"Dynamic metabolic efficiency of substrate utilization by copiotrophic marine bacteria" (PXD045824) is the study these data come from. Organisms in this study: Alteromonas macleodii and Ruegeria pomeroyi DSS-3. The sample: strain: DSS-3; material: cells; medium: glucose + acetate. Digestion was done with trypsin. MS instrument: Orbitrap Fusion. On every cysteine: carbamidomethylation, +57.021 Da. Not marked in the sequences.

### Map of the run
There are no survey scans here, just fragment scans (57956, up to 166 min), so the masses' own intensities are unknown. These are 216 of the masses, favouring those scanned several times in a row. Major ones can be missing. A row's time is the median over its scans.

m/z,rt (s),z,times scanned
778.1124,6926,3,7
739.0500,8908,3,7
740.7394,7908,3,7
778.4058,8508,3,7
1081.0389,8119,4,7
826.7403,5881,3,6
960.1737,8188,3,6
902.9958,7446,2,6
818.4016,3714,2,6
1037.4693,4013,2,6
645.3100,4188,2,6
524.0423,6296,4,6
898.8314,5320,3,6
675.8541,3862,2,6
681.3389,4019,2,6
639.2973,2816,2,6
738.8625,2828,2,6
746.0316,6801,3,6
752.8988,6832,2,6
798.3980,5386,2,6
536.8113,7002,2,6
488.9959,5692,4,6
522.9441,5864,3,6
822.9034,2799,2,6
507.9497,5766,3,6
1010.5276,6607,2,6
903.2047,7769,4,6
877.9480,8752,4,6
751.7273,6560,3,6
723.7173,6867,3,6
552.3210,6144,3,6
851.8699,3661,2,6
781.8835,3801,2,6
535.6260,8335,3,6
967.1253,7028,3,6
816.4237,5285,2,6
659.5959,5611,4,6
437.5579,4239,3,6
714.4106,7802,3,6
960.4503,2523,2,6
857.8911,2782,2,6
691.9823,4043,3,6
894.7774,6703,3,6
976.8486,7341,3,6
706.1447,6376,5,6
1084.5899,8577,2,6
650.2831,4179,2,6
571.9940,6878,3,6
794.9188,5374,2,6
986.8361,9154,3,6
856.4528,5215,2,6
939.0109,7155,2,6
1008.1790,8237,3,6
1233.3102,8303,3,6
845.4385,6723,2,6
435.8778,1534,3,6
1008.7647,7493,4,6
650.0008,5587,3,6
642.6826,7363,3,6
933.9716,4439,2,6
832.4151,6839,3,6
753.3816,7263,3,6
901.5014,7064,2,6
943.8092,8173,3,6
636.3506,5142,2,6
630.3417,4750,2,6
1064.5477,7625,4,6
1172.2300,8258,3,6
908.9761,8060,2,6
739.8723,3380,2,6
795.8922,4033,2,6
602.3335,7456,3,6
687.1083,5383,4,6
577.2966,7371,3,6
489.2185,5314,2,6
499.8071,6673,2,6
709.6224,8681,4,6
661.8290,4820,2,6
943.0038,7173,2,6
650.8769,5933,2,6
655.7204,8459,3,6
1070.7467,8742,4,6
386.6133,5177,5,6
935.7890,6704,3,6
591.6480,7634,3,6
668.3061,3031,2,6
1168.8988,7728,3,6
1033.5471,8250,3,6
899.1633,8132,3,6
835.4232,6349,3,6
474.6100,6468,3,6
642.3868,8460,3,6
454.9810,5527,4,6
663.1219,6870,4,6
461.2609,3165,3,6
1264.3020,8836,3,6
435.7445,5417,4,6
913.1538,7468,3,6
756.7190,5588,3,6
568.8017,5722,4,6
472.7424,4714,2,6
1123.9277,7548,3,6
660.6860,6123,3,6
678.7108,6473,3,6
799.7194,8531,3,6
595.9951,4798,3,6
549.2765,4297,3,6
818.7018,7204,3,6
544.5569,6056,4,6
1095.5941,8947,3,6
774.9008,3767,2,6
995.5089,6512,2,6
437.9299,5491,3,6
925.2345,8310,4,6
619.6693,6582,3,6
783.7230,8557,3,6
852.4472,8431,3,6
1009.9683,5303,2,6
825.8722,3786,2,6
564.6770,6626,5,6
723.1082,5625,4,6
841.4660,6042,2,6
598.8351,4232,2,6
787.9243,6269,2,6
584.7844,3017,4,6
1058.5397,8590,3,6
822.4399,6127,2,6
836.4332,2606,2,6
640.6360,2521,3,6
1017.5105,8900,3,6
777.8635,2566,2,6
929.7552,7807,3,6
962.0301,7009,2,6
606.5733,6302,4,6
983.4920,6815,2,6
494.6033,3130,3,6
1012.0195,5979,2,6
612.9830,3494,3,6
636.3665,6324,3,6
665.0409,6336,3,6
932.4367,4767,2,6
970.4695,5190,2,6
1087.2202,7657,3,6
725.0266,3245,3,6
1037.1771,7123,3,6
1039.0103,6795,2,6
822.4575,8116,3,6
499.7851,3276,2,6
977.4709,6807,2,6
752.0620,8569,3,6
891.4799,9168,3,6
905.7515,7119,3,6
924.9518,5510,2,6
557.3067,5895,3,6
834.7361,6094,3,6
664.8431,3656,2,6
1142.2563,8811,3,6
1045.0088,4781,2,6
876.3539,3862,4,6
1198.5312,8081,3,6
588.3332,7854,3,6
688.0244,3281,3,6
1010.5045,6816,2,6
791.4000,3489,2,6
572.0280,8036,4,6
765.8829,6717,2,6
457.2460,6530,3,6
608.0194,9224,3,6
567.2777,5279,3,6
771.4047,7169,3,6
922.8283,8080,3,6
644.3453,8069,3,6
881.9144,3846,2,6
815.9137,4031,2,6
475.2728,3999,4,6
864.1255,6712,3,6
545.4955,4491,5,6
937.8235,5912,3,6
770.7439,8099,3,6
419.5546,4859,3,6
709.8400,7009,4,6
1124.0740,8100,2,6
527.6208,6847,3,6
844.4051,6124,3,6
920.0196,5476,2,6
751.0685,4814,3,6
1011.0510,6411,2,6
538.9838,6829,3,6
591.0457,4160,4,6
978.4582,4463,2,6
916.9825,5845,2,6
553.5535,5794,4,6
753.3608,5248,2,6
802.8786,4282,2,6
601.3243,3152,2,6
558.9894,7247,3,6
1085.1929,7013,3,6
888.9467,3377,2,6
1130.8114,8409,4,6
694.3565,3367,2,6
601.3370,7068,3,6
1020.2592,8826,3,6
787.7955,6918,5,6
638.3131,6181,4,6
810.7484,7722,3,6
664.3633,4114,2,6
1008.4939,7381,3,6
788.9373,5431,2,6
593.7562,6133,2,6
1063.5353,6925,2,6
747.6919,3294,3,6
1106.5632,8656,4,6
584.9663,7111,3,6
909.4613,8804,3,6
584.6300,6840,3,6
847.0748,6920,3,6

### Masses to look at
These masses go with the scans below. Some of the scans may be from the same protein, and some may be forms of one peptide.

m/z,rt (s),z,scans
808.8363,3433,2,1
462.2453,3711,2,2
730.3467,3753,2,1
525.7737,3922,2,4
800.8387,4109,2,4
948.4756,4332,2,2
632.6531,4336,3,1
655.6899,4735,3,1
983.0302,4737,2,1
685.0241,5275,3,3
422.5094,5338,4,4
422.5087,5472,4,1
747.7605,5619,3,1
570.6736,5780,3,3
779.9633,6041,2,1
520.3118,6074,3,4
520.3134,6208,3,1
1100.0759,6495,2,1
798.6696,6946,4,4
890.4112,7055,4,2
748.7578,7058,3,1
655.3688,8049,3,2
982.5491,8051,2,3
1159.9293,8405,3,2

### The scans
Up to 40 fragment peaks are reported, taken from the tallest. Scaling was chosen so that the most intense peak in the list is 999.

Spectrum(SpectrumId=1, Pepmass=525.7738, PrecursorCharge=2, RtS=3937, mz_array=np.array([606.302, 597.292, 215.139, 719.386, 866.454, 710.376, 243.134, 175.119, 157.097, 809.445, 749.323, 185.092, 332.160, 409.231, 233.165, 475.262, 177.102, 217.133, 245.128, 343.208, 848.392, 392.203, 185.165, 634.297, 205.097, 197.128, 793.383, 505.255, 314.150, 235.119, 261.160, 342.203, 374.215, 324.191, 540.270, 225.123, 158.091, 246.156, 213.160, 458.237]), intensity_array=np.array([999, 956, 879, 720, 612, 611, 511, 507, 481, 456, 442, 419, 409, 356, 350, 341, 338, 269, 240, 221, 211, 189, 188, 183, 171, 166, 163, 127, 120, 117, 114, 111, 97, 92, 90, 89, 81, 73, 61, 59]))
Assignment: SPFIMTQAR
Confidence in the match: near certain
Protein: Beta-ketothiolase (bktB, Q5LWU3)
Annotated peaks: y1 = 175.119; y2 = 246.156; y3 = 374.215; y4 = 475.262; y5 = 606.302; y6 = 719.386; y7 = 866.454; b2 = 185.092; b3 = 332.160; y1-NH3 = 158.091; y4-NH3 = 458.237; b3-H2O = 314.150; a2 = 157.097
Further peaks fit a co-eluting peptide: EIVIGMPHR, 2+, precursor 526.29. Ions: b2 = 243.134; b3 = 342.203; y3 = 409.231; y4 = 540.270; y5 = 597.292; y6 = 710.376; y7 = 809.445

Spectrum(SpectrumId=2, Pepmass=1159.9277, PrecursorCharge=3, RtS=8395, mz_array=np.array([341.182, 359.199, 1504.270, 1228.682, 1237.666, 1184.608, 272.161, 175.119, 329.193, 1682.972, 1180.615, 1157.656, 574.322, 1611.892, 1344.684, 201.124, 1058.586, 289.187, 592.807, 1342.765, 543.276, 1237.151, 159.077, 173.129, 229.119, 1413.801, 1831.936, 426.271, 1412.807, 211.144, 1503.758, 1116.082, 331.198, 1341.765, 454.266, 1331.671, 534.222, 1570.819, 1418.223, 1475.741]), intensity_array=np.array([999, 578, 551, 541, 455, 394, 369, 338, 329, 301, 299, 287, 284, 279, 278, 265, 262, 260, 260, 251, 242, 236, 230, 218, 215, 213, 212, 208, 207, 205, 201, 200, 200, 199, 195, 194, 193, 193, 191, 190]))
Assignment: TGLSIGDFDVIESNEAFAAQALAVNKELGLDAAK
Confidence in the match: near certain
Protein: Beta-ketothiolase (bktB, Q5LWU3)
Annotated peaks: y3 = 289.187; y6 = 574.322; y10 = 1058.586; y11 = 1157.656; y12 = 1228.682; y13 = 1341.765; y14 = 1412.807; y16 = 1611.892; y17 = 1682.972; y22++ = 1116.082; y23++ = 1180.615; y24++ = 1237.151; y29++ = 1503.758; b2 = 159.077; b3 = 272.161; b4 = 359.199; b26++ = 1331.671; y2-NH3 = 201.124; b4-H2O = 341.182; b5-H2O = 454.266; a4 = 331.198; internal-LD = 229.119; y13 13C = 1342.765; y14 13C = 1413.801; y29++ 13C = 1504.270

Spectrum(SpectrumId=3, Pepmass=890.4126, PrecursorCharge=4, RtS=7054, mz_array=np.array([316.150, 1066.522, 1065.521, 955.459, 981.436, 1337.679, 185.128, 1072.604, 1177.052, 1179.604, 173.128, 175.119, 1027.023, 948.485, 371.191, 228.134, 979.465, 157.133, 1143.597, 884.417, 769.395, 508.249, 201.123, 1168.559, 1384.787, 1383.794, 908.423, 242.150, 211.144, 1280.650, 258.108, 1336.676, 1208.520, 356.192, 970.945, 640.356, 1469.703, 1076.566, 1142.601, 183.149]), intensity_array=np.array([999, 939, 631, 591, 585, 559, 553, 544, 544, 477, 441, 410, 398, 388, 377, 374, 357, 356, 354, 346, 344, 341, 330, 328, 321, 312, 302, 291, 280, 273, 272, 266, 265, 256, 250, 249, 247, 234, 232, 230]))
Assignment: SLDMMLGALNCPFGTGHMGVTAENVADEHQISR
Confidence in the match: very likely
Protein: Beta-ketothiolase (bktB, Q5LWU3)
Annotated peaks: y1 = 175.119; y5 = 640.356; y6 = 769.395; y7 = 884.417; y8 = 955.459; y10 = 1168.559; y13 = 1469.703; y22++ = 1177.052; b2 = 201.123; b3 = 316.150; a2 = 173.128; internal-LGA = 242.150; internal-GALN = 356.192; internal-EHQI = 508.249

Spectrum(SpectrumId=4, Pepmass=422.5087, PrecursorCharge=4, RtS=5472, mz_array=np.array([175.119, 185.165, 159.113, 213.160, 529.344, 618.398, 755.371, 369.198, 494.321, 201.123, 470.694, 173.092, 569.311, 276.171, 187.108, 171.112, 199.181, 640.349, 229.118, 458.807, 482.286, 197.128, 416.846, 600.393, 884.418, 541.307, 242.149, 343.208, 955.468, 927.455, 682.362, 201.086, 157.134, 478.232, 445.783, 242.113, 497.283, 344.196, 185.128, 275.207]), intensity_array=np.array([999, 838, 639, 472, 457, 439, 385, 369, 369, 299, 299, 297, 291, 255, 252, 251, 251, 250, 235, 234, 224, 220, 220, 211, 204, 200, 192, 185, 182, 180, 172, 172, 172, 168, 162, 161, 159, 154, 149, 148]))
Assignment: ATSVEVLAGLKPVFKK
Confidence in the match: very likely
Protein: Beta-ketothiolase (bktB, Q5LWU3)
Annotated peaks: y2 = 275.207; y5 = 618.398; y8++ = 458.807; y9++ = 494.321; y11++ = 600.393; b2 = 173.092; b3-H2O = 242.113

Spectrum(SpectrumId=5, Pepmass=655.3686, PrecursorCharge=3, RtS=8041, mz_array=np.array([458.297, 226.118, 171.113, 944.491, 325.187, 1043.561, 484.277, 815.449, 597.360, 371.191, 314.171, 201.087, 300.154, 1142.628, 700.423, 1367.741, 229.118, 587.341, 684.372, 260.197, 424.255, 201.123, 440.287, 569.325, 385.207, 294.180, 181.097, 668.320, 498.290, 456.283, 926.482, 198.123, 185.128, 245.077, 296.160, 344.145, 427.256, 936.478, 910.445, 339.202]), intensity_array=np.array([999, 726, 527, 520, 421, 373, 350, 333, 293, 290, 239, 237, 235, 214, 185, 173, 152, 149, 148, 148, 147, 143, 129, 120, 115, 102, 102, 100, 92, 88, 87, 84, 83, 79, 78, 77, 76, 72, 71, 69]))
Assignment: AVEALLPQVVEDLEPTLK
Confidence in the match: near certain
Protein: Cytoskeleton protein RodZ-like C-terminal domain-containing protein (SPO2595, Q5LQ98)
Annotated peaks: y2 = 260.197; y4 = 458.297; y5 = 587.341; y6 = 700.423; y7 = 815.449; y8 = 944.491; y9 = 1043.561; y10 = 1142.628; y12 = 1367.741; y12++ = 684.372; b2 = 171.113; b3 = 300.154; b4 = 371.191; b5 = 484.277; b6 = 597.360; y4-H2O = 440.287; y5-H2O = 569.325; y8-H2O = 926.482; a5 = 456.283; internal-AL = 185.128; internal-PQ-CO = 198.123; internal-EA = 201.087; internal-VE-CO = 201.123; internal-PQ = 226.118; internal-VE = 229.118; internal-ED = 245.077; internal-EAL-H2O = 296.160; internal-EAL = 314.171; internal-PQV = 325.187; internal-LPQ = 339.202; internal-VED = 344.145; internal-PQVV = 424.255; internal-EALL = 427.256; internal-PQVVED = 668.320

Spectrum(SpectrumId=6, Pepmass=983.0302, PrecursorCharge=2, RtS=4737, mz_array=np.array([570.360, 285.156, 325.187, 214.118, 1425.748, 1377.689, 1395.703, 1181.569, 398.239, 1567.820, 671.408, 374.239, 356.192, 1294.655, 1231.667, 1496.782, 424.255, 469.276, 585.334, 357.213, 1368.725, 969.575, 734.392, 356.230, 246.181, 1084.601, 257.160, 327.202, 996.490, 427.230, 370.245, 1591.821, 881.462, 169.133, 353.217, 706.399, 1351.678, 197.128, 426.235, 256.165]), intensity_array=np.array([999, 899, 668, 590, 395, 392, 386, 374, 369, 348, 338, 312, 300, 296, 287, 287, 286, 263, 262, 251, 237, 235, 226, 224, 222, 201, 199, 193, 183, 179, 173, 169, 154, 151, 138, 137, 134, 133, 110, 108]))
Assignment: AAAAIAAGHFDGQITPVQVK
Confidence in the match: near certain
Protein: Beta-ketothiolase (bktB, Q5LWU3)
Annotated peaks: y2 = 246.181; y3 = 374.239; y5 = 570.360; y6 = 671.408; y9 = 969.575; y10 = 1084.601; y11 = 1231.667; y12 = 1368.725; y13 = 1425.748; y14 = 1496.782; y15 = 1567.820; b3 = 214.118; b4 = 285.156; b5 = 398.239; b6 = 469.276; b9 = 734.392; b10 = 881.462; b11 = 996.490; b13 = 1181.569; b14 = 1294.655; b15 = 1395.703; b17 = 1591.821; y3-H2O = 356.230; y3-NH3 = 357.213; b15-H2O = 1377.689; a4 = 257.160; a5 = 370.245; a9 = 706.399; internal-PV-CO = 169.133; internal-PV = 197.128; internal-AAI = 256.165; internal-PVQ = 325.187; internal-VQV = 327.202; internal-PVQV = 424.255; internal-TPVQ = 426.235

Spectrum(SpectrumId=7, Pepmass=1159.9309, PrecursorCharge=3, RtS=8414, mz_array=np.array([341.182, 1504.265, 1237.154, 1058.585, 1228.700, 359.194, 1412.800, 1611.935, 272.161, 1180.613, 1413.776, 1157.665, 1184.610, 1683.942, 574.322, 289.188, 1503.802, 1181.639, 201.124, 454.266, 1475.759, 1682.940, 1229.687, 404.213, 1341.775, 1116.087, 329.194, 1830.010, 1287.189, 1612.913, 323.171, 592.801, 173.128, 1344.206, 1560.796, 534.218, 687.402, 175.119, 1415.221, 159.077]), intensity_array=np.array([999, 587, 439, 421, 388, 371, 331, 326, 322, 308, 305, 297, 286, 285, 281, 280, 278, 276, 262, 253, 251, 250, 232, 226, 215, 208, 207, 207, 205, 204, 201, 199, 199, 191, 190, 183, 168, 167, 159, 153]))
The same precursor as scan 2 and at about the same time. The peaks in common include scan 2's y11, y12, y13, y14, y17, y22++, y23++ and y24++.
Assignment: TGLSIGDFDVIESNEAFAAQALAVNKELGLDAAK
Confidence in the match: near certain
Protein: Beta-ketothiolase (bktB, Q5LWU3)
Annotated peaks: y3 = 289.188; y4 = 404.213; y6 = 574.322; y7 = 687.402; y10 = 1058.585; y11 = 1157.665; y12 = 1228.700; y13 = 1341.775; y14 = 1412.800; y17 = 1682.940; y18 = 1830.010; y22++ = 1116.087; y23++ = 1180.613; y24++ = 1237.154; y26++ = 1344.206; b2 = 159.077; b3 = 272.161; b4 = 359.194; y2-NH3 = 201.124; b4-H2O = 341.182; b5-H2O = 454.266; y17 13C = 1683.942

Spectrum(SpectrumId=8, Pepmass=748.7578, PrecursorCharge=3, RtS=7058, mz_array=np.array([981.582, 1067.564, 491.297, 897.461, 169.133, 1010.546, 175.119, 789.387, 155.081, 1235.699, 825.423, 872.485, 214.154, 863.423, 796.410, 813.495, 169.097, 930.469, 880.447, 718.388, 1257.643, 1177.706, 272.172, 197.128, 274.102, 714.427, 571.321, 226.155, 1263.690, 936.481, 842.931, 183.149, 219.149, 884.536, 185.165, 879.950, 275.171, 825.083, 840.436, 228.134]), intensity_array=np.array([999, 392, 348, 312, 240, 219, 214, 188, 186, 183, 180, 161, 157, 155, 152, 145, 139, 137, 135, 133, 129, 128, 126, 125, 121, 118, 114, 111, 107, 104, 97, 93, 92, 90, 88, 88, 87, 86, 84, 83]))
Assignment: AGVRPEVMGIGPVPAVQNLLAR
Confidence in the match: very likely
Protein: Beta-ketothiolase (bktB, Q5LWU3)
Annotated peaks: y1 = 175.119; y6 = 714.427; y7 = 813.495; y8 = 884.536; y9 = 981.582; y9++ = 491.297; y11 = 1177.706; b3 = 228.134; b8 = 840.436; b9 = 897.461; b10 = 1010.546; b11 = 1067.564; b13 = 1263.690; a13 = 1235.699; internal-GP = 155.081; internal-PA = 169.097; internal-PV-CO = 169.133; internal-PV = 197.128

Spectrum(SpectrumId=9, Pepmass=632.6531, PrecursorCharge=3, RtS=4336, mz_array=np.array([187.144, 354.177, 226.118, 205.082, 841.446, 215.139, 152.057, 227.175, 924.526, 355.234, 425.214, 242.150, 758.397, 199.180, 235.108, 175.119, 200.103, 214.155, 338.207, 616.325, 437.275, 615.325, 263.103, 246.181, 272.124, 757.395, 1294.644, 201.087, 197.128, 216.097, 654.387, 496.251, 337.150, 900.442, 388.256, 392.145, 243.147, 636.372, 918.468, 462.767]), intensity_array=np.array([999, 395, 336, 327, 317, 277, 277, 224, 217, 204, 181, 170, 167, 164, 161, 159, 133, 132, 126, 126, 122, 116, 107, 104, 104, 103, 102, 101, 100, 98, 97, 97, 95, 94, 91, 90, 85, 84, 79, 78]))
Assignment: QLLVAEAQNTQPQQAAAD
Confidence in the match: toss-up
Protein: Cytoskeleton protein RodZ-like C-terminal domain-containing protein (SPO2595, Q5LQ98), if the peptide is right
Annotated peaks: y2 = 205.082; b2 = 242.150; b3 = 355.234; b6 = 654.387; b3-NH3 = 338.207; b4-NH3 = 437.275; b6-H2O = 636.372; a2 = 214.155

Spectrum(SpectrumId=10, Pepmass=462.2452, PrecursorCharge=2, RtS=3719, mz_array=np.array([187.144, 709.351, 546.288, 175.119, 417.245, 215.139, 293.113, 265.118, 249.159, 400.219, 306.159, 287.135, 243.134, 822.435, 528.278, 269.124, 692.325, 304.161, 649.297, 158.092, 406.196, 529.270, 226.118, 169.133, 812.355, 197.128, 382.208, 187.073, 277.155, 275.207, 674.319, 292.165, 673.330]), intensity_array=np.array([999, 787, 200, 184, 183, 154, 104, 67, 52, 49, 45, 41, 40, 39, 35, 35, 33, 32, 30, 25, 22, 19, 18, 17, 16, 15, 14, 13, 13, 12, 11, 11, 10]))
Assignment: TLYELER
Confidence in the match: near certain
Protein: Beta-ketothiolase (bktB, Q5LWU3)
Annotated peaks: y1 = 175.119; y2 = 304.161; y3 = 417.245; y4 = 546.288; y5 = 709.351; y6 = 822.435; b2 = 215.139; y1-NH3 = 158.092; y2-NH3 = 287.135; y3-NH3 = 400.219; y4-H2O = 528.278; y5-NH3 = 692.325; b2-H2O = 197.128; a2 = 187.144; internal-EL = 243.134; internal-LY-CO = 249.159; internal-YE-CO = 265.118; internal-LY = 277.155; internal-YE = 293.113; internal-LYE = 406.196

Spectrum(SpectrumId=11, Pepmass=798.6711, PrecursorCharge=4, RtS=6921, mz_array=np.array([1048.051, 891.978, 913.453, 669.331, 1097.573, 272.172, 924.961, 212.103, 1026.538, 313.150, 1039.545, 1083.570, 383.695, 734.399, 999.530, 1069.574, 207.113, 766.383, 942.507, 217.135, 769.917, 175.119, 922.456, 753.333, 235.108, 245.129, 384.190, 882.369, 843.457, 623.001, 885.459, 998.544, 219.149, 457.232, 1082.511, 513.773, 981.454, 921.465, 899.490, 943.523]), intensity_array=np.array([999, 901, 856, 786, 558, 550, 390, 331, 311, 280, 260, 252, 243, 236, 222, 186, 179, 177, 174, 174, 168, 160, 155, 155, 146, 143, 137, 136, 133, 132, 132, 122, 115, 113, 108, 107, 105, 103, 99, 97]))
Assignment: RPVSNDPFIAPNTPFAPGRDSLLSQIEPR
Confidence in the match: very likely
Protein: Cytoskeleton protein RodZ-like C-terminal domain-containing protein (SPO2595, Q5LQ98)
Annotated peaks: y1 = 175.119; y2 = 272.172; y13++ = 734.399; y14++ = 769.917; y15++ = 843.457; y16++ = 891.978; y17++ = 942.507; y18++ = 999.530; y19++ = 1048.051; y20++ = 1083.570; b6 = 669.331; b7 = 766.383; b7++ = 383.695; b8 = 913.453; b8++ = 457.232; b9 = 1026.538; b9++ = 513.773; b10 = 1097.573; y3-NH3 = 384.190; y19-NH3++ = 1039.545; a8 = 885.459; a9 = 998.544; a10 = 1069.574; internal-PN = 212.103; internal-PF-CO = 217.135; internal-PF = 245.129; internal-PNT = 313.150

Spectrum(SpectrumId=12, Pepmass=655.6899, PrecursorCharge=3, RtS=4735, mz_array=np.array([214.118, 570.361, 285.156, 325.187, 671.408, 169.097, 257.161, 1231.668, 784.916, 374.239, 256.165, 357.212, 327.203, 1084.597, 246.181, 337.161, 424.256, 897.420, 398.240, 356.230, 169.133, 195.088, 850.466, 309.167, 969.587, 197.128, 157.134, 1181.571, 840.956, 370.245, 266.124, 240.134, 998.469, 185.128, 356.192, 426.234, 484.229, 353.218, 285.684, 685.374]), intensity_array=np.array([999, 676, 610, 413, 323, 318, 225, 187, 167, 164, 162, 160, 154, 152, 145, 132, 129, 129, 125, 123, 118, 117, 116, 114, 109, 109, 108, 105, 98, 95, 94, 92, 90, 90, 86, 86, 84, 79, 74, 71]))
Same neutral mass as scan 6, at another charge and at about the same time. The peaks in common include scan 6's b5, b13, y2, y3, y5, y6, y10 and y11.
Assignment: AAAAIAAGHFDGQITPVQVK
Confidence in the match: near certain
Protein: Beta-ketothiolase (bktB, Q5LWU3)
Annotated peaks: y2 = 246.181; y3 = 374.239; y5 = 570.361; y5++ = 285.684; y6 = 671.408; y10 = 1084.597; y11 = 1231.668; y16++ = 840.956; b3 = 214.118; b4 = 285.156; b5 = 398.240; b13 = 1181.571; y3-H2O = 356.230; y3-NH3 = 357.212; y6-H2O++ = 327.203; a4 = 257.161; a5 = 370.245; internal-AI-CO = 157.134; internal-PV-CO = 169.133; internal-AI = 185.128; internal-GH = 195.088; internal-PV = 197.128; internal-AAI = 256.165; internal-AGH = 266.124; internal-PVQ = 325.187; internal-AAGH = 337.161; internal-PVQV = 424.256; internal-TPVQ = 426.234

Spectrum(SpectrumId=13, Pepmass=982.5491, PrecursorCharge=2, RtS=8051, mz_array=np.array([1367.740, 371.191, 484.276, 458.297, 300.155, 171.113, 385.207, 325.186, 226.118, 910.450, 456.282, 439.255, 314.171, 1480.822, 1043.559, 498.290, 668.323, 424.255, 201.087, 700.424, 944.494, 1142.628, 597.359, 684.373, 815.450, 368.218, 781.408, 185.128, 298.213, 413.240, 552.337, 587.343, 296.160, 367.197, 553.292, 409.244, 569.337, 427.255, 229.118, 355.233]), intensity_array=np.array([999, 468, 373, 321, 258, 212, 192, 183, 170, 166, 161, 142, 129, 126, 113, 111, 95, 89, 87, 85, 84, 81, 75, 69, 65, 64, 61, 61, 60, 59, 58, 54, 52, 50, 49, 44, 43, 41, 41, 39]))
Same neutral mass as scan 5, at another charge and at about the same time. Recurring here: that scan's y5, y6, y7, y8, y9, y10, y12 and y12++.
Assignment: AVEALLPQVVEDLEPTLK
Confidence in the match: near certain
Protein: Cytoskeleton protein RodZ-like C-terminal domain-containing protein (SPO2595, Q5LQ98)
Annotated peaks: y4 = 458.297; y5 = 587.343; y6 = 700.424; y7 = 815.450; y8 = 944.494; y9 = 1043.559; y10 = 1142.628; y12 = 1367.740; y12++ = 684.373; y13 = 1480.822; b2 = 171.113; b3 = 300.155; b4 = 371.191; b5 = 484.276; b6 = 597.359; a5 = 456.282; internal-AL = 185.128; internal-EA = 201.087; internal-PQ = 226.118; internal-VE = 229.118; internal-EAL-H2O = 296.160; internal-ALL = 298.213; internal-EAL = 314.171; internal-PQV = 325.186; internal-VEAL = 413.240; internal-PQVV = 424.255; internal-EALL = 427.255; internal-PQVVED = 668.323

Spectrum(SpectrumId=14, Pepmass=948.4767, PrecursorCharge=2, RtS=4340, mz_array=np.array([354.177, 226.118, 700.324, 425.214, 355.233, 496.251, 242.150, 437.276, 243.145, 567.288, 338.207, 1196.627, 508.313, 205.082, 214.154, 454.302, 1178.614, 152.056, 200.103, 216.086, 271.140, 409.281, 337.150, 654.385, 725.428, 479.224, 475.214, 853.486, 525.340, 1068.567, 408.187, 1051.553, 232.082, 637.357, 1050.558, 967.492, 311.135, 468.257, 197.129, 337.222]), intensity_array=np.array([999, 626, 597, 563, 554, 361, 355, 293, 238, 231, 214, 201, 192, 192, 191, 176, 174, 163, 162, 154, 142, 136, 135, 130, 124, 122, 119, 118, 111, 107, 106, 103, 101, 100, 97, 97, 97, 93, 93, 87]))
Assignment: QLLVAEAQNTQPQQAAAD
Confidence in the match: near certain
Protein: Cytoskeleton protein RodZ-like C-terminal domain-containing protein (SPO2595, Q5LQ98)
Annotated peaks: y2 = 205.082; y5 = 475.214; y7 = 700.324; b2 = 242.150; b3 = 355.233; b4 = 454.302; b5 = 525.340; b6 = 654.385; b10 = 1068.567; b11 = 1196.627; b3-H2O = 337.222; b3-NH3 = 338.207; b4-NH3 = 437.276; b5-NH3 = 508.313; b6-NH3 = 637.357; b10-H2O = 1050.558; b11-H2O = 1178.614; a2 = 214.154; internal-AQ = 200.103; internal-QP = 226.118; internal-QAA = 271.140; internal-QPQ = 354.177; internal-PQQA = 425.214; internal-PQQAA = 496.251; internal-PQQAAA = 567.288; b10-H2O 13C = 1051.553

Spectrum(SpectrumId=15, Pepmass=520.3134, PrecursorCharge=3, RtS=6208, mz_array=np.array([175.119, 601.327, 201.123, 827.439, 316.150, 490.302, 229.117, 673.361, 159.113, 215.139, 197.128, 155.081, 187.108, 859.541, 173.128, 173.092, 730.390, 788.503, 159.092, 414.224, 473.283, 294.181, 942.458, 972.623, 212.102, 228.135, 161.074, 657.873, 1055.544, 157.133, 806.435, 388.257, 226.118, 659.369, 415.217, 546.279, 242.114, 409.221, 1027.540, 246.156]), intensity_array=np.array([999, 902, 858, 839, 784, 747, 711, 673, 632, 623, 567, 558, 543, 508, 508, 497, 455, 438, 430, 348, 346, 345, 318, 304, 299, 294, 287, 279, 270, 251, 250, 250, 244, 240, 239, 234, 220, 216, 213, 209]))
Assignment: ATSVEVLAGLKPVFK
Confidence in the match: near certain
Protein: Beta-ketothiolase (bktB, Q5LWU3)
Annotated peaks: y2 = 294.181; y3++ = 197.128; y4 = 490.302; y7 = 788.503; y8 = 859.541; y9 = 972.623; b2 = 173.092; b2-H2O = 155.081; b3-H2O = 242.114; internal-SVE = 316.150; internal-SVEV = 415.217

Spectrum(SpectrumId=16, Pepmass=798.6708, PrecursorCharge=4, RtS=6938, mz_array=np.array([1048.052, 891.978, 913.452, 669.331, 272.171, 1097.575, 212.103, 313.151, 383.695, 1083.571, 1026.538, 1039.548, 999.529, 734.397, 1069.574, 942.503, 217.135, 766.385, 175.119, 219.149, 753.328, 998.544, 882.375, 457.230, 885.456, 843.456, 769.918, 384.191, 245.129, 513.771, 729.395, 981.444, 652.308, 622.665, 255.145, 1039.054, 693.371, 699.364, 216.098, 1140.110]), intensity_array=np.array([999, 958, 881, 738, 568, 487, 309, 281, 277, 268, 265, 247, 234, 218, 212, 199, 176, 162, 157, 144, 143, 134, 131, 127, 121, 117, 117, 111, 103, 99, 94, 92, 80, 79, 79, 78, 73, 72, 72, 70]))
The same precursor as scan 11 and at about the same time. Recurring here: scan 11's y13++, y14++, y15++, y16++, y17++, y18++, y19++ and y20++.
Assignment: RPVSNDPFIAPNTPFAPGRDSLLSQIEPR
Confidence in the match: near certain
Protein: Cytoskeleton protein RodZ-like C-terminal domain-containing protein (SPO2595, Q5LQ98)
Annotated peaks: y1 = 175.119; y2 = 272.171; y6 = 729.395; y13++ = 734.397; y14++ = 769.918; y15++ = 843.456; y16++ = 891.978; y17++ = 942.503; y18++ = 999.529; y19++ = 1048.052; y20++ = 1083.571; y21++ = 1140.110; b6 = 669.331; b7 = 766.385; b7++ = 383.695; b8 = 913.452; b8++ = 457.230; b9 = 1026.538; b9++ = 513.771; b10 = 1097.575; y2-NH3 = 255.145; y3-NH3 = 384.191; y19-H2O++ = 1039.054; b6-NH3 = 652.308; a8 = 885.456; a9 = 998.544; a10 = 1069.574; internal-PN = 212.103; internal-NT = 216.098; internal-PF-CO = 217.135; internal-PF = 245.129; internal-PNT = 313.151

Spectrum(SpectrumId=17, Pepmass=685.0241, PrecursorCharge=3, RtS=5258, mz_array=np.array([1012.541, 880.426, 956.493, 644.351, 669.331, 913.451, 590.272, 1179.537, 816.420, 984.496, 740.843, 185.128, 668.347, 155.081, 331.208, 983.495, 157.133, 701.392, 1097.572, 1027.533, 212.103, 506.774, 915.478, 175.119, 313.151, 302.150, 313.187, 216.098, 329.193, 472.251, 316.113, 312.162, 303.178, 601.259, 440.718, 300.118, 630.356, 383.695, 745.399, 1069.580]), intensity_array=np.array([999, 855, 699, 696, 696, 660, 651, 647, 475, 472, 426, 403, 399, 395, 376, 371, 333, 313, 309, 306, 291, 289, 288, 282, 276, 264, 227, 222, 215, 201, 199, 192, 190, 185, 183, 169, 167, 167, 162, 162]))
Relative to scan 16, the neutral mass is about 1138.60 Da lighter. Recurring here: that scan's b6, b7++, b8, b10 and y1.
Assignment: RPVSNDPFIAPNTPFAPGR
Confidence in the match: near certain
Protein: Cytoskeleton protein RodZ-like C-terminal domain-containing protein (SPO2595, Q5LQ98)
Annotated peaks: y1 = 175.119; y3 = 329.193; y6 = 644.351; y7 = 745.399; y9 = 956.493; y10 = 1027.533; b6 = 669.331; b7++ = 383.695; b8 = 913.451; b10 = 1097.572; y3-NH3 = 312.162; a10 = 1069.580; internal-PNT = 313.151

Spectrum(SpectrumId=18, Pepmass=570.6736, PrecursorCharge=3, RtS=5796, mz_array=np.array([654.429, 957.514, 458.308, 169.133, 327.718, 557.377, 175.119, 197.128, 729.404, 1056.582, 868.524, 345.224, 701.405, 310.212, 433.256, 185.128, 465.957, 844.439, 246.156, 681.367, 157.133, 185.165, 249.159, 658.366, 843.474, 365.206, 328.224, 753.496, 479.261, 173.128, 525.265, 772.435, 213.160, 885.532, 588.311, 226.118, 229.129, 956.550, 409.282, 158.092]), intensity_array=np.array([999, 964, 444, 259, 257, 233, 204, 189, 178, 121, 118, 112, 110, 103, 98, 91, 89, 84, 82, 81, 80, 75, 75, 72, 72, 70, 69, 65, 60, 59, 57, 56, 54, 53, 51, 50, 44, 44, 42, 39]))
Assignment: LYRPQALDVPVLVAR
Confidence in the match: near certain
Protein: Cytoskeleton protein RodZ-like C-terminal domain-containing protein (SPO2595, Q5LQ98)
Annotated peaks: y1 = 175.119; y2 = 246.156; y3 = 345.224; y4 = 458.308; y5 = 557.377; y6 = 654.429; y6++ = 327.718; y7 = 753.496; y8 = 868.524; b3 = 433.256; b5 = 658.366; b6 = 729.404; b6++ = 365.206; b8 = 957.514; b8++ = 479.261; b9 = 1056.582; y1-NH3 = 158.092; y2-NH3 = 229.129; a2 = 249.159; a6 = 701.405; internal-AL-CO = 157.133; internal-VP-CO = 169.133; internal-AL = 185.128; internal-VL-CO = 185.165; internal-VP = 197.128; internal-VL = 213.160; internal-PQ = 226.118; internal-PVL = 310.212; internal-VPVL = 409.282; internal-PQALD = 525.265

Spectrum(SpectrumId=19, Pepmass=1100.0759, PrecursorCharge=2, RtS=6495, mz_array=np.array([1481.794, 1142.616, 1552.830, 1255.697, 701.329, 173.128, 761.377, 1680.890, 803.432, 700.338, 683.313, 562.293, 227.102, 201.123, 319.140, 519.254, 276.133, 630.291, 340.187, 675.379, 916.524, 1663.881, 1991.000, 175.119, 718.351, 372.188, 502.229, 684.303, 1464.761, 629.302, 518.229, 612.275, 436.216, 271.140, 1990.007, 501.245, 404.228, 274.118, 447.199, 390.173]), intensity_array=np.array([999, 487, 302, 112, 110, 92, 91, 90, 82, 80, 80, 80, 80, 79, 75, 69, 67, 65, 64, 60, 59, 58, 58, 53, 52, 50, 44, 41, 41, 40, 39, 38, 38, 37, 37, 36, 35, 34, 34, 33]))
Assignment: TVGNFQAPELPEIQLSATQR
Confidence in the match: near certain
Protein: Cytoskeleton protein RodZ-like C-terminal domain-containing protein (SPO2595, Q5LQ98)
Annotated peaks: y1 = 175.119; y3 = 404.228; y5 = 562.293; y6 = 675.379; y7 = 803.432; y8 = 916.524; y10 = 1142.616; y11 = 1255.697; y13 = 1481.794; y14 = 1552.830; y15 = 1680.890; b2 = 201.123; b4 = 372.188; b5 = 519.254; b7 = 718.351; y13-NH3 = 1464.761; b5-H2O = 501.245; b5-NH3 = 502.229; b6-H2O = 629.302; b6-NH3 = 630.291; b7-H2O = 700.338; b7-NH3 = 701.329; a2 = 173.128; internal-PE = 227.102; internal-VGN = 271.140; internal-FQ = 276.133; internal-GNF = 319.140; internal-PEL = 340.187; internal-GNFQ = 447.199

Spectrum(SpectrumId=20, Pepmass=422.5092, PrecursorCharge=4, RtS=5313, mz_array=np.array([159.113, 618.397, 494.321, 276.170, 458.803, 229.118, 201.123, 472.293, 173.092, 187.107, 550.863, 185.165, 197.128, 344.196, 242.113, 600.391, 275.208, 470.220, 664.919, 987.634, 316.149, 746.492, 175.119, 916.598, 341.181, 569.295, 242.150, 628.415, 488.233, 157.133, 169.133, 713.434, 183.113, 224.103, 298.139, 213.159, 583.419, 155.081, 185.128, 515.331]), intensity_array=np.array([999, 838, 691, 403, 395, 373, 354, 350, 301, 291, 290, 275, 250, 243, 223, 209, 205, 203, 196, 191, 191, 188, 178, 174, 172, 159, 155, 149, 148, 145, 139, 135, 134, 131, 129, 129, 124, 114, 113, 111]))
Same precursor as scan 4, but 3 min earlier. Recurring here: scan 4's b2, y2, y5, y8++, y9++ and y11++.
Assignment: ATSVEVLAGLKPVFKK
Confidence in the match: near certain
Protein: Beta-ketothiolase (bktB, Q5LWU3)
Annotated peaks: y2 = 275.208; y5 = 618.397; y6 = 746.492; y8 = 916.598; y8++ = 458.803; y9 = 987.634; y9++ = 494.321; y10++ = 550.863; y11++ = 600.391; y12++ = 664.919; b2 = 173.092; b5 = 488.233; b2-H2O = 155.081; b3-H2O = 242.113; b4-H2O = 341.181; b5-H2O = 470.220; b6-H2O = 569.295; internal-LA-CO = 157.133; internal-SV-CO = 159.113; internal-PV-CO = 169.133; internal-LA = 185.128; internal-VL-CO = 185.165; internal-SV = 187.107; internal-PV = 197.128; internal-VE-CO = 201.123; internal-VL = 213.159; internal-VE = 229.118; internal-LAG = 242.150; internal-FK = 276.170; internal-SVE-H2O = 298.139; internal-SVE = 316.149; internal-PVF = 344.196; internal-KPVF = 472.293

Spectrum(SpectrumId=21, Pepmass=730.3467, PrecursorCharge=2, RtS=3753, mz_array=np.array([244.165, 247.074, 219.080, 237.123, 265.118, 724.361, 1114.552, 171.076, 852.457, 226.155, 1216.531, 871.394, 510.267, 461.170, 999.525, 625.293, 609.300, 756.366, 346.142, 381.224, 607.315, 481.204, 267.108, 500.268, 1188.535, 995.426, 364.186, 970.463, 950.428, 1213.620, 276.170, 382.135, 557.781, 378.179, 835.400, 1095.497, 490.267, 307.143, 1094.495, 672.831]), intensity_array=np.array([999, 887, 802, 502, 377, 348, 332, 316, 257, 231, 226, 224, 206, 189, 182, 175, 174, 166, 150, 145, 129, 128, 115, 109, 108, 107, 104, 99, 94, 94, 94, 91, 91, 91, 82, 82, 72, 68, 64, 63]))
Assignment: DMVDFKVDEHPK
Confidence in the match: near certain
Protein: Beta-ketothiolase (bktB, Q5LWU3)
Annotated peaks: y2 = 244.165; y3 = 381.224; y4 = 510.267; y5 = 625.293; y6 = 724.361; y7 = 852.457; y8 = 999.525; y8++ = 500.268; y9 = 1114.552; y9++ = 557.781; y10 = 1213.620; y10++ = 607.315; y11++ = 672.831; b2 = 247.074; b3 = 346.142; b4 = 461.170; b7 = 835.400; b8 = 950.428; b10 = 1216.531; y2-H2O = 226.155; a2 = 219.080; a10 = 1188.535; internal-EH = 267.108; internal-FK = 276.170; internal-DEH = 382.135; internal-VDEH = 481.204; internal-VDFK = 490.267
Further peaks fit a co-eluting peptide: TYVVTENCIACK, 2+, precursor 729.34. Ions: b2 = 265.118; y2 = 307.143; b3 = 364.186; y3 = 378.179; y8 = 995.426; y9 = 1094.495

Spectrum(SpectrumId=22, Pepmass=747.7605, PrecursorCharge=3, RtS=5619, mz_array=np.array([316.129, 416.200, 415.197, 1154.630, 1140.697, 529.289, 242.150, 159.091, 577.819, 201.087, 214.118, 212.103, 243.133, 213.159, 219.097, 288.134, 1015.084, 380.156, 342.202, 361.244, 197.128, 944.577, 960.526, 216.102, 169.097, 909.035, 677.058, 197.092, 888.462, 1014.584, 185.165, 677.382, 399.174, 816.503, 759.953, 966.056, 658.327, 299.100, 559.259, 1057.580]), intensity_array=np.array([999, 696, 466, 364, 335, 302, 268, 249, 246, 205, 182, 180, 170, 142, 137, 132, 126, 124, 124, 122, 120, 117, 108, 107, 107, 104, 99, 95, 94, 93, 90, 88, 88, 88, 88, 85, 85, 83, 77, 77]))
Assignment: VNPNGGAIALGHPVGATGAIITLK
Confidence in the match: very likely
Protein: Beta-ketothiolase (bktB, Q5LWU3)
Annotated peaks: y3 = 361.244; y10 = 944.577; y12 = 1140.697; y16++ = 759.953; y20++ = 909.035; y21++ = 966.056; y22++ = 1014.584; b2 = 214.118; b2-NH3 = 197.092; y22++ 13C = 1015.084

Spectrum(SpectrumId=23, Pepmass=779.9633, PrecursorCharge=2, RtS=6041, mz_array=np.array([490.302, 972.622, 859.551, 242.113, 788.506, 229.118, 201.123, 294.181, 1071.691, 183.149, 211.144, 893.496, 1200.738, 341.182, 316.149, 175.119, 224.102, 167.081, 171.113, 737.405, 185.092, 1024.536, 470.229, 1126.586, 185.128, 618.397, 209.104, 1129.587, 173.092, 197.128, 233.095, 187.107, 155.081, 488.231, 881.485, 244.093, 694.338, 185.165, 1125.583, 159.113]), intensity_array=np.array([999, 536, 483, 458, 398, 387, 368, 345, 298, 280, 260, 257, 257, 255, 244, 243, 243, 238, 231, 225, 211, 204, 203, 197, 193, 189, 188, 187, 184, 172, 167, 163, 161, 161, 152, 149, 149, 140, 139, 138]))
Same neutral mass as scan 15, in a different charge state, but 3 min earlier. Shared peaks include that scan's b2, y2, y4, y7 and y9.
Assignment: ATSVEVLAGLKPVFK
Confidence in the match: near certain
Protein: Beta-ketothiolase (bktB, Q5LWU3)
Annotated peaks: y2 = 294.181; y4 = 490.302; y5 = 618.397; y7 = 788.506; y9 = 972.622; y10 = 1071.691; y11 = 1200.738; b2 = 173.092; b5 = 488.231; b2-H2O = 155.081; b3-H2O = 242.113; b4-H2O = 341.182; b5-H2O = 470.229; internal-SV-CO = 159.113; internal-GL = 171.113; internal-LA = 185.128; internal-SV = 187.107; internal-PV = 197.128; internal-VE-CO = 201.123; internal-VE = 229.118; internal-SVE = 316.149

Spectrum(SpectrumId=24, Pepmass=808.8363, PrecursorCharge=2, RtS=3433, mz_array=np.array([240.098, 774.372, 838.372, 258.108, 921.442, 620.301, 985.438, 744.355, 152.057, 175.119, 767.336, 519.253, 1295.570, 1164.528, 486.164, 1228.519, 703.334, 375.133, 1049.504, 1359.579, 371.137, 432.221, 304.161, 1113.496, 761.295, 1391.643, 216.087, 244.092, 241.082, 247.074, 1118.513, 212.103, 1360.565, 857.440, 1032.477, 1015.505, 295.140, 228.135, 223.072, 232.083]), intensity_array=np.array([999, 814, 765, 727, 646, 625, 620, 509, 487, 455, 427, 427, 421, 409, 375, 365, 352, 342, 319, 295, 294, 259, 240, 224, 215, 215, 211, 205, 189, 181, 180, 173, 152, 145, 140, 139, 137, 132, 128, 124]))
Assignment: EQMDQFAM(+15.99)TSQER
Confidence in the match: near certain
Protein: Beta-ketothiolase (bktB, Q5LWU3)
Annotated peaks: y1 = 175.119; y2 = 304.161; y3 = 432.221; y4 = 519.253; y5 = 620.301; y6 = 767.336; y7 = 838.372; y8 = 985.438; y9 = 1113.496; y10 = 1228.519; y11 = 1359.579; b2 = 258.108; y6-CH4SO = 703.334; y7-CH4SO = 774.372; y8-CH4SO = 921.442; y9-CH4SO = 1049.504; y10-CH4SO = 1164.528; y11-CH4SO = 1295.570; b2-H2O = 240.098; b2-NH3 = 241.082; b3-H2O = 371.137; b4-H2O = 486.164; b6-H2O = 761.295; internal-DQ = 244.092; internal-MD = 247.074; internal-QMD = 375.133

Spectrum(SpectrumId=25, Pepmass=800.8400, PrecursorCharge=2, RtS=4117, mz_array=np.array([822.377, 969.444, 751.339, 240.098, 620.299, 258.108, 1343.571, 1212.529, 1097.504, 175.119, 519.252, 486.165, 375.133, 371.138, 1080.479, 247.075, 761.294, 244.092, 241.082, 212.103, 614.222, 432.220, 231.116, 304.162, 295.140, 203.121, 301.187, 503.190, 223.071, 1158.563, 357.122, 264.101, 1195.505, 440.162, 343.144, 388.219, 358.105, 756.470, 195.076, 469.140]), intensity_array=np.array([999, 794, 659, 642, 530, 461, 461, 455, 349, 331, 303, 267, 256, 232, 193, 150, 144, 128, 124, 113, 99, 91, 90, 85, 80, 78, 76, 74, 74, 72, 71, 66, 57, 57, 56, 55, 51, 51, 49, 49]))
Compared with scan 24, the neutral mass is about 15.99 Da lighter. Recurring here: scan 24's b2, y1, y2, y3, y4 and y5. Shifted by that mass: that scan's y6 to 751.339, y7 to 822.377, y8 to 969.444, y9 to 1097.504, y10 to 1212.529.
Assignment: EQMDQFAMTSQER
Confidence in the match: near certain
Protein: Beta-ketothiolase (bktB, Q5LWU3)
Annotated peaks: y1 = 175.119; y2 = 304.162; y3 = 432.220; y4 = 519.252; y5 = 620.299; y6 = 751.339; y7 = 822.377; y8 = 969.444; y9 = 1097.504; y10 = 1212.529; y11 = 1343.571; b2 = 258.108; y9-NH3 = 1080.479; y10-NH3 = 1195.505; b2-H2O = 240.098; b2-NH3 = 241.082; b3-H2O = 371.138; b4-H2O = 486.165; b5-H2O = 614.222; b6-H2O = 761.294; internal-DQ = 244.092; internal-MD = 247.075; internal-QMD = 375.133; internal-QMDQ = 503.190

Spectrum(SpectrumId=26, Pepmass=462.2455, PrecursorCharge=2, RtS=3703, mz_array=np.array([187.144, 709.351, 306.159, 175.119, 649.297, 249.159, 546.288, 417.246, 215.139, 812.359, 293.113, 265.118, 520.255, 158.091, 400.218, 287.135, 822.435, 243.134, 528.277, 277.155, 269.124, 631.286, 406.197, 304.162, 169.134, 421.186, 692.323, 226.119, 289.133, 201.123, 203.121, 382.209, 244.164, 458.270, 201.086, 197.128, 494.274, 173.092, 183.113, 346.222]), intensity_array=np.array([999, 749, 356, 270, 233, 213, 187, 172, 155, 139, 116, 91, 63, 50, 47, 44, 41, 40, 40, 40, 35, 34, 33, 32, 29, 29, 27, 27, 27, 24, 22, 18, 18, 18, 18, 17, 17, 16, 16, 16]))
The same precursor as scan 10 and at about the same time. Recurring here: that scan's b2, y1, y2, y3, y4, y5 and y6.
Assignment: TLYELER
Confidence in the match: near certain
Protein: Beta-ketothiolase (bktB, Q5LWU3)
Annotated peaks: y1 = 175.119; y2 = 304.162; y3 = 417.246; y4 = 546.288; y5 = 709.351; y6 = 822.435; b2 = 215.139; y1-NH3 = 158.091; y2-NH3 = 287.135; y3-NH3 = 400.218; y4-H2O = 528.277; y5-NH3 = 692.323; b2-H2O = 197.128; a2 = 187.144; internal-EL = 243.134; internal-LY-CO = 249.159; internal-YE-CO = 265.118; internal-LY = 277.155; internal-YE = 293.113; internal-LYE = 406.197

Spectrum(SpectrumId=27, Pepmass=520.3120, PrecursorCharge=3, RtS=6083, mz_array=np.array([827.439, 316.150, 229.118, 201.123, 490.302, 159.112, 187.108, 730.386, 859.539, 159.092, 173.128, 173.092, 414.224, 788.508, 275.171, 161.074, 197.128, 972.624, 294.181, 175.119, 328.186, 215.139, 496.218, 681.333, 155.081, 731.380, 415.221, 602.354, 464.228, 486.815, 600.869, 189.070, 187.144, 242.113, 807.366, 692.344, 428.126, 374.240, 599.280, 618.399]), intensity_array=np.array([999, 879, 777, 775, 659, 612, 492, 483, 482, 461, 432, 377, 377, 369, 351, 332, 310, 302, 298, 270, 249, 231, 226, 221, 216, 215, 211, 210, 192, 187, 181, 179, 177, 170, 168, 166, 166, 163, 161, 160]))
The same neutral mass as scan 23, in a different charge state. Shared peaks include that scan's b2, y2, y4, y5, y7 and y9.
Assignment: ATSVEVLAGLKPVFK
Confidence in the match: near certain
Protein: Beta-ketothiolase (bktB, Q5LWU3)
Annotated peaks: y2 = 294.181; y3++ = 197.128; y4 = 490.302; y5 = 618.399; y7 = 788.508; y8 = 859.539; y9 = 972.624; y9++ = 486.815; y11++ = 600.869; b2 = 173.092; b2-H2O = 155.081; b3-H2O = 242.113; internal-SVE = 316.150; internal-VEV = 328.186; internal-SVEV = 415.221

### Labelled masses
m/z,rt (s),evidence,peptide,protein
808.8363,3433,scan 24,EQMDQFAM(+15.99)TSQER,bktB
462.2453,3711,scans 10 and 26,TLYELER,bktB
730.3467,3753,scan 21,DMVDFKVDEHPK,bktB
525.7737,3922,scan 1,SPFIMTQAR,bktB
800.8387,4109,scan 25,EQMDQFAMTSQER,bktB
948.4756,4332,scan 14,QLLVAEAQNTQPQQAAAD,Cytoskeleton protein RodZ-like C-terminal domain-containing protein (Q5LQ98)
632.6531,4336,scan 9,QLLVAEAQNTQPQQAAAD (uncertain),"Cytoskeleton protein RodZ-like C-terminal domain-containing protein (Q5LQ98), if the peptide is right"
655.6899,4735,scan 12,AAAAIAAGHFDGQITPVQVK,bktB
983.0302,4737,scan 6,AAAAIAAGHFDGQITPVQVK,bktB
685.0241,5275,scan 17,RPVSNDPFIAPNTPFAPGR,Cytoskeleton protein RodZ-like C-terminal domain-containing protein (Q5LQ98)
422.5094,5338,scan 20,ATSVEVLAGLKPVFKK,bktB
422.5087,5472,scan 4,ATSVEVLAGLKPVFKK,bktB
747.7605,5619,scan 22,VNPNGGAIALGHPVGATGAIITLK,bktB
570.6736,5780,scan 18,LYRPQALDVPVLVAR,Cytoskeleton protein RodZ-like C-terminal domain-containing protein (Q5LQ98)
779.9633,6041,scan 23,ATSVEVLAGLKPVFK,bktB
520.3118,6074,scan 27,ATSVEVLAGLKPVFK,bktB
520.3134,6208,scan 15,ATSVEVLAGLKPVFK,bktB
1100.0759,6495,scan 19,TVGNFQAPELPEIQLSATQR,Cytoskeleton protein RodZ-like C-terminal domain-containing protein (Q5LQ98)
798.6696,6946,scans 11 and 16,RPVSNDPFIAPNTPFAPGRDSLLSQIEPR,Cytoskeleton protein RodZ-like C-terminal domain-containing protein (Q5LQ98)
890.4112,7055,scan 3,SLDMMLGALNCPFGTGHMGVTAENVADEHQISR,bktB
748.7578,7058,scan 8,AGVRPEVMGIGPVPAVQNLLAR,bktB
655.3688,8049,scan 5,AVEALLPQVVEDLEPTLK,Cytoskeleton protein RodZ-like C-terminal domain-containing protein (Q5LQ98)
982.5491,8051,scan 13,AVEALLPQVVEDLEPTLK,Cytoskeleton protein RodZ-like C-terminal domain-containing protein (Q5LQ98)
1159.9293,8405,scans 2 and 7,TGLSIGDFDVIESNEAFAAQALAVNKELGLDAAK,bktB

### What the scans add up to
- Scans 1, 2, 3, 4, 6, 7, 8, 10, 12, 15, 20, 21, 22, 23, 24, 25, 26 and 27: 11 peptides of Beta-ketothiolase (bktB, Q5LWU3). These scans cover residues 122-130, 140-205, 209-236 and 280-366 of its 391 residues.
- Scans 5, 11, 13, 14, 16, 17, 18 and 19: 6 peptides of Cytoskeleton protein RodZ-like C-terminal domain-containing protein (SPO2595, Q5LQ98). These scans cover residues 125-153, 222-236, 247-284 and 384-401 of its 401 residues. Scan 9 may belong here too.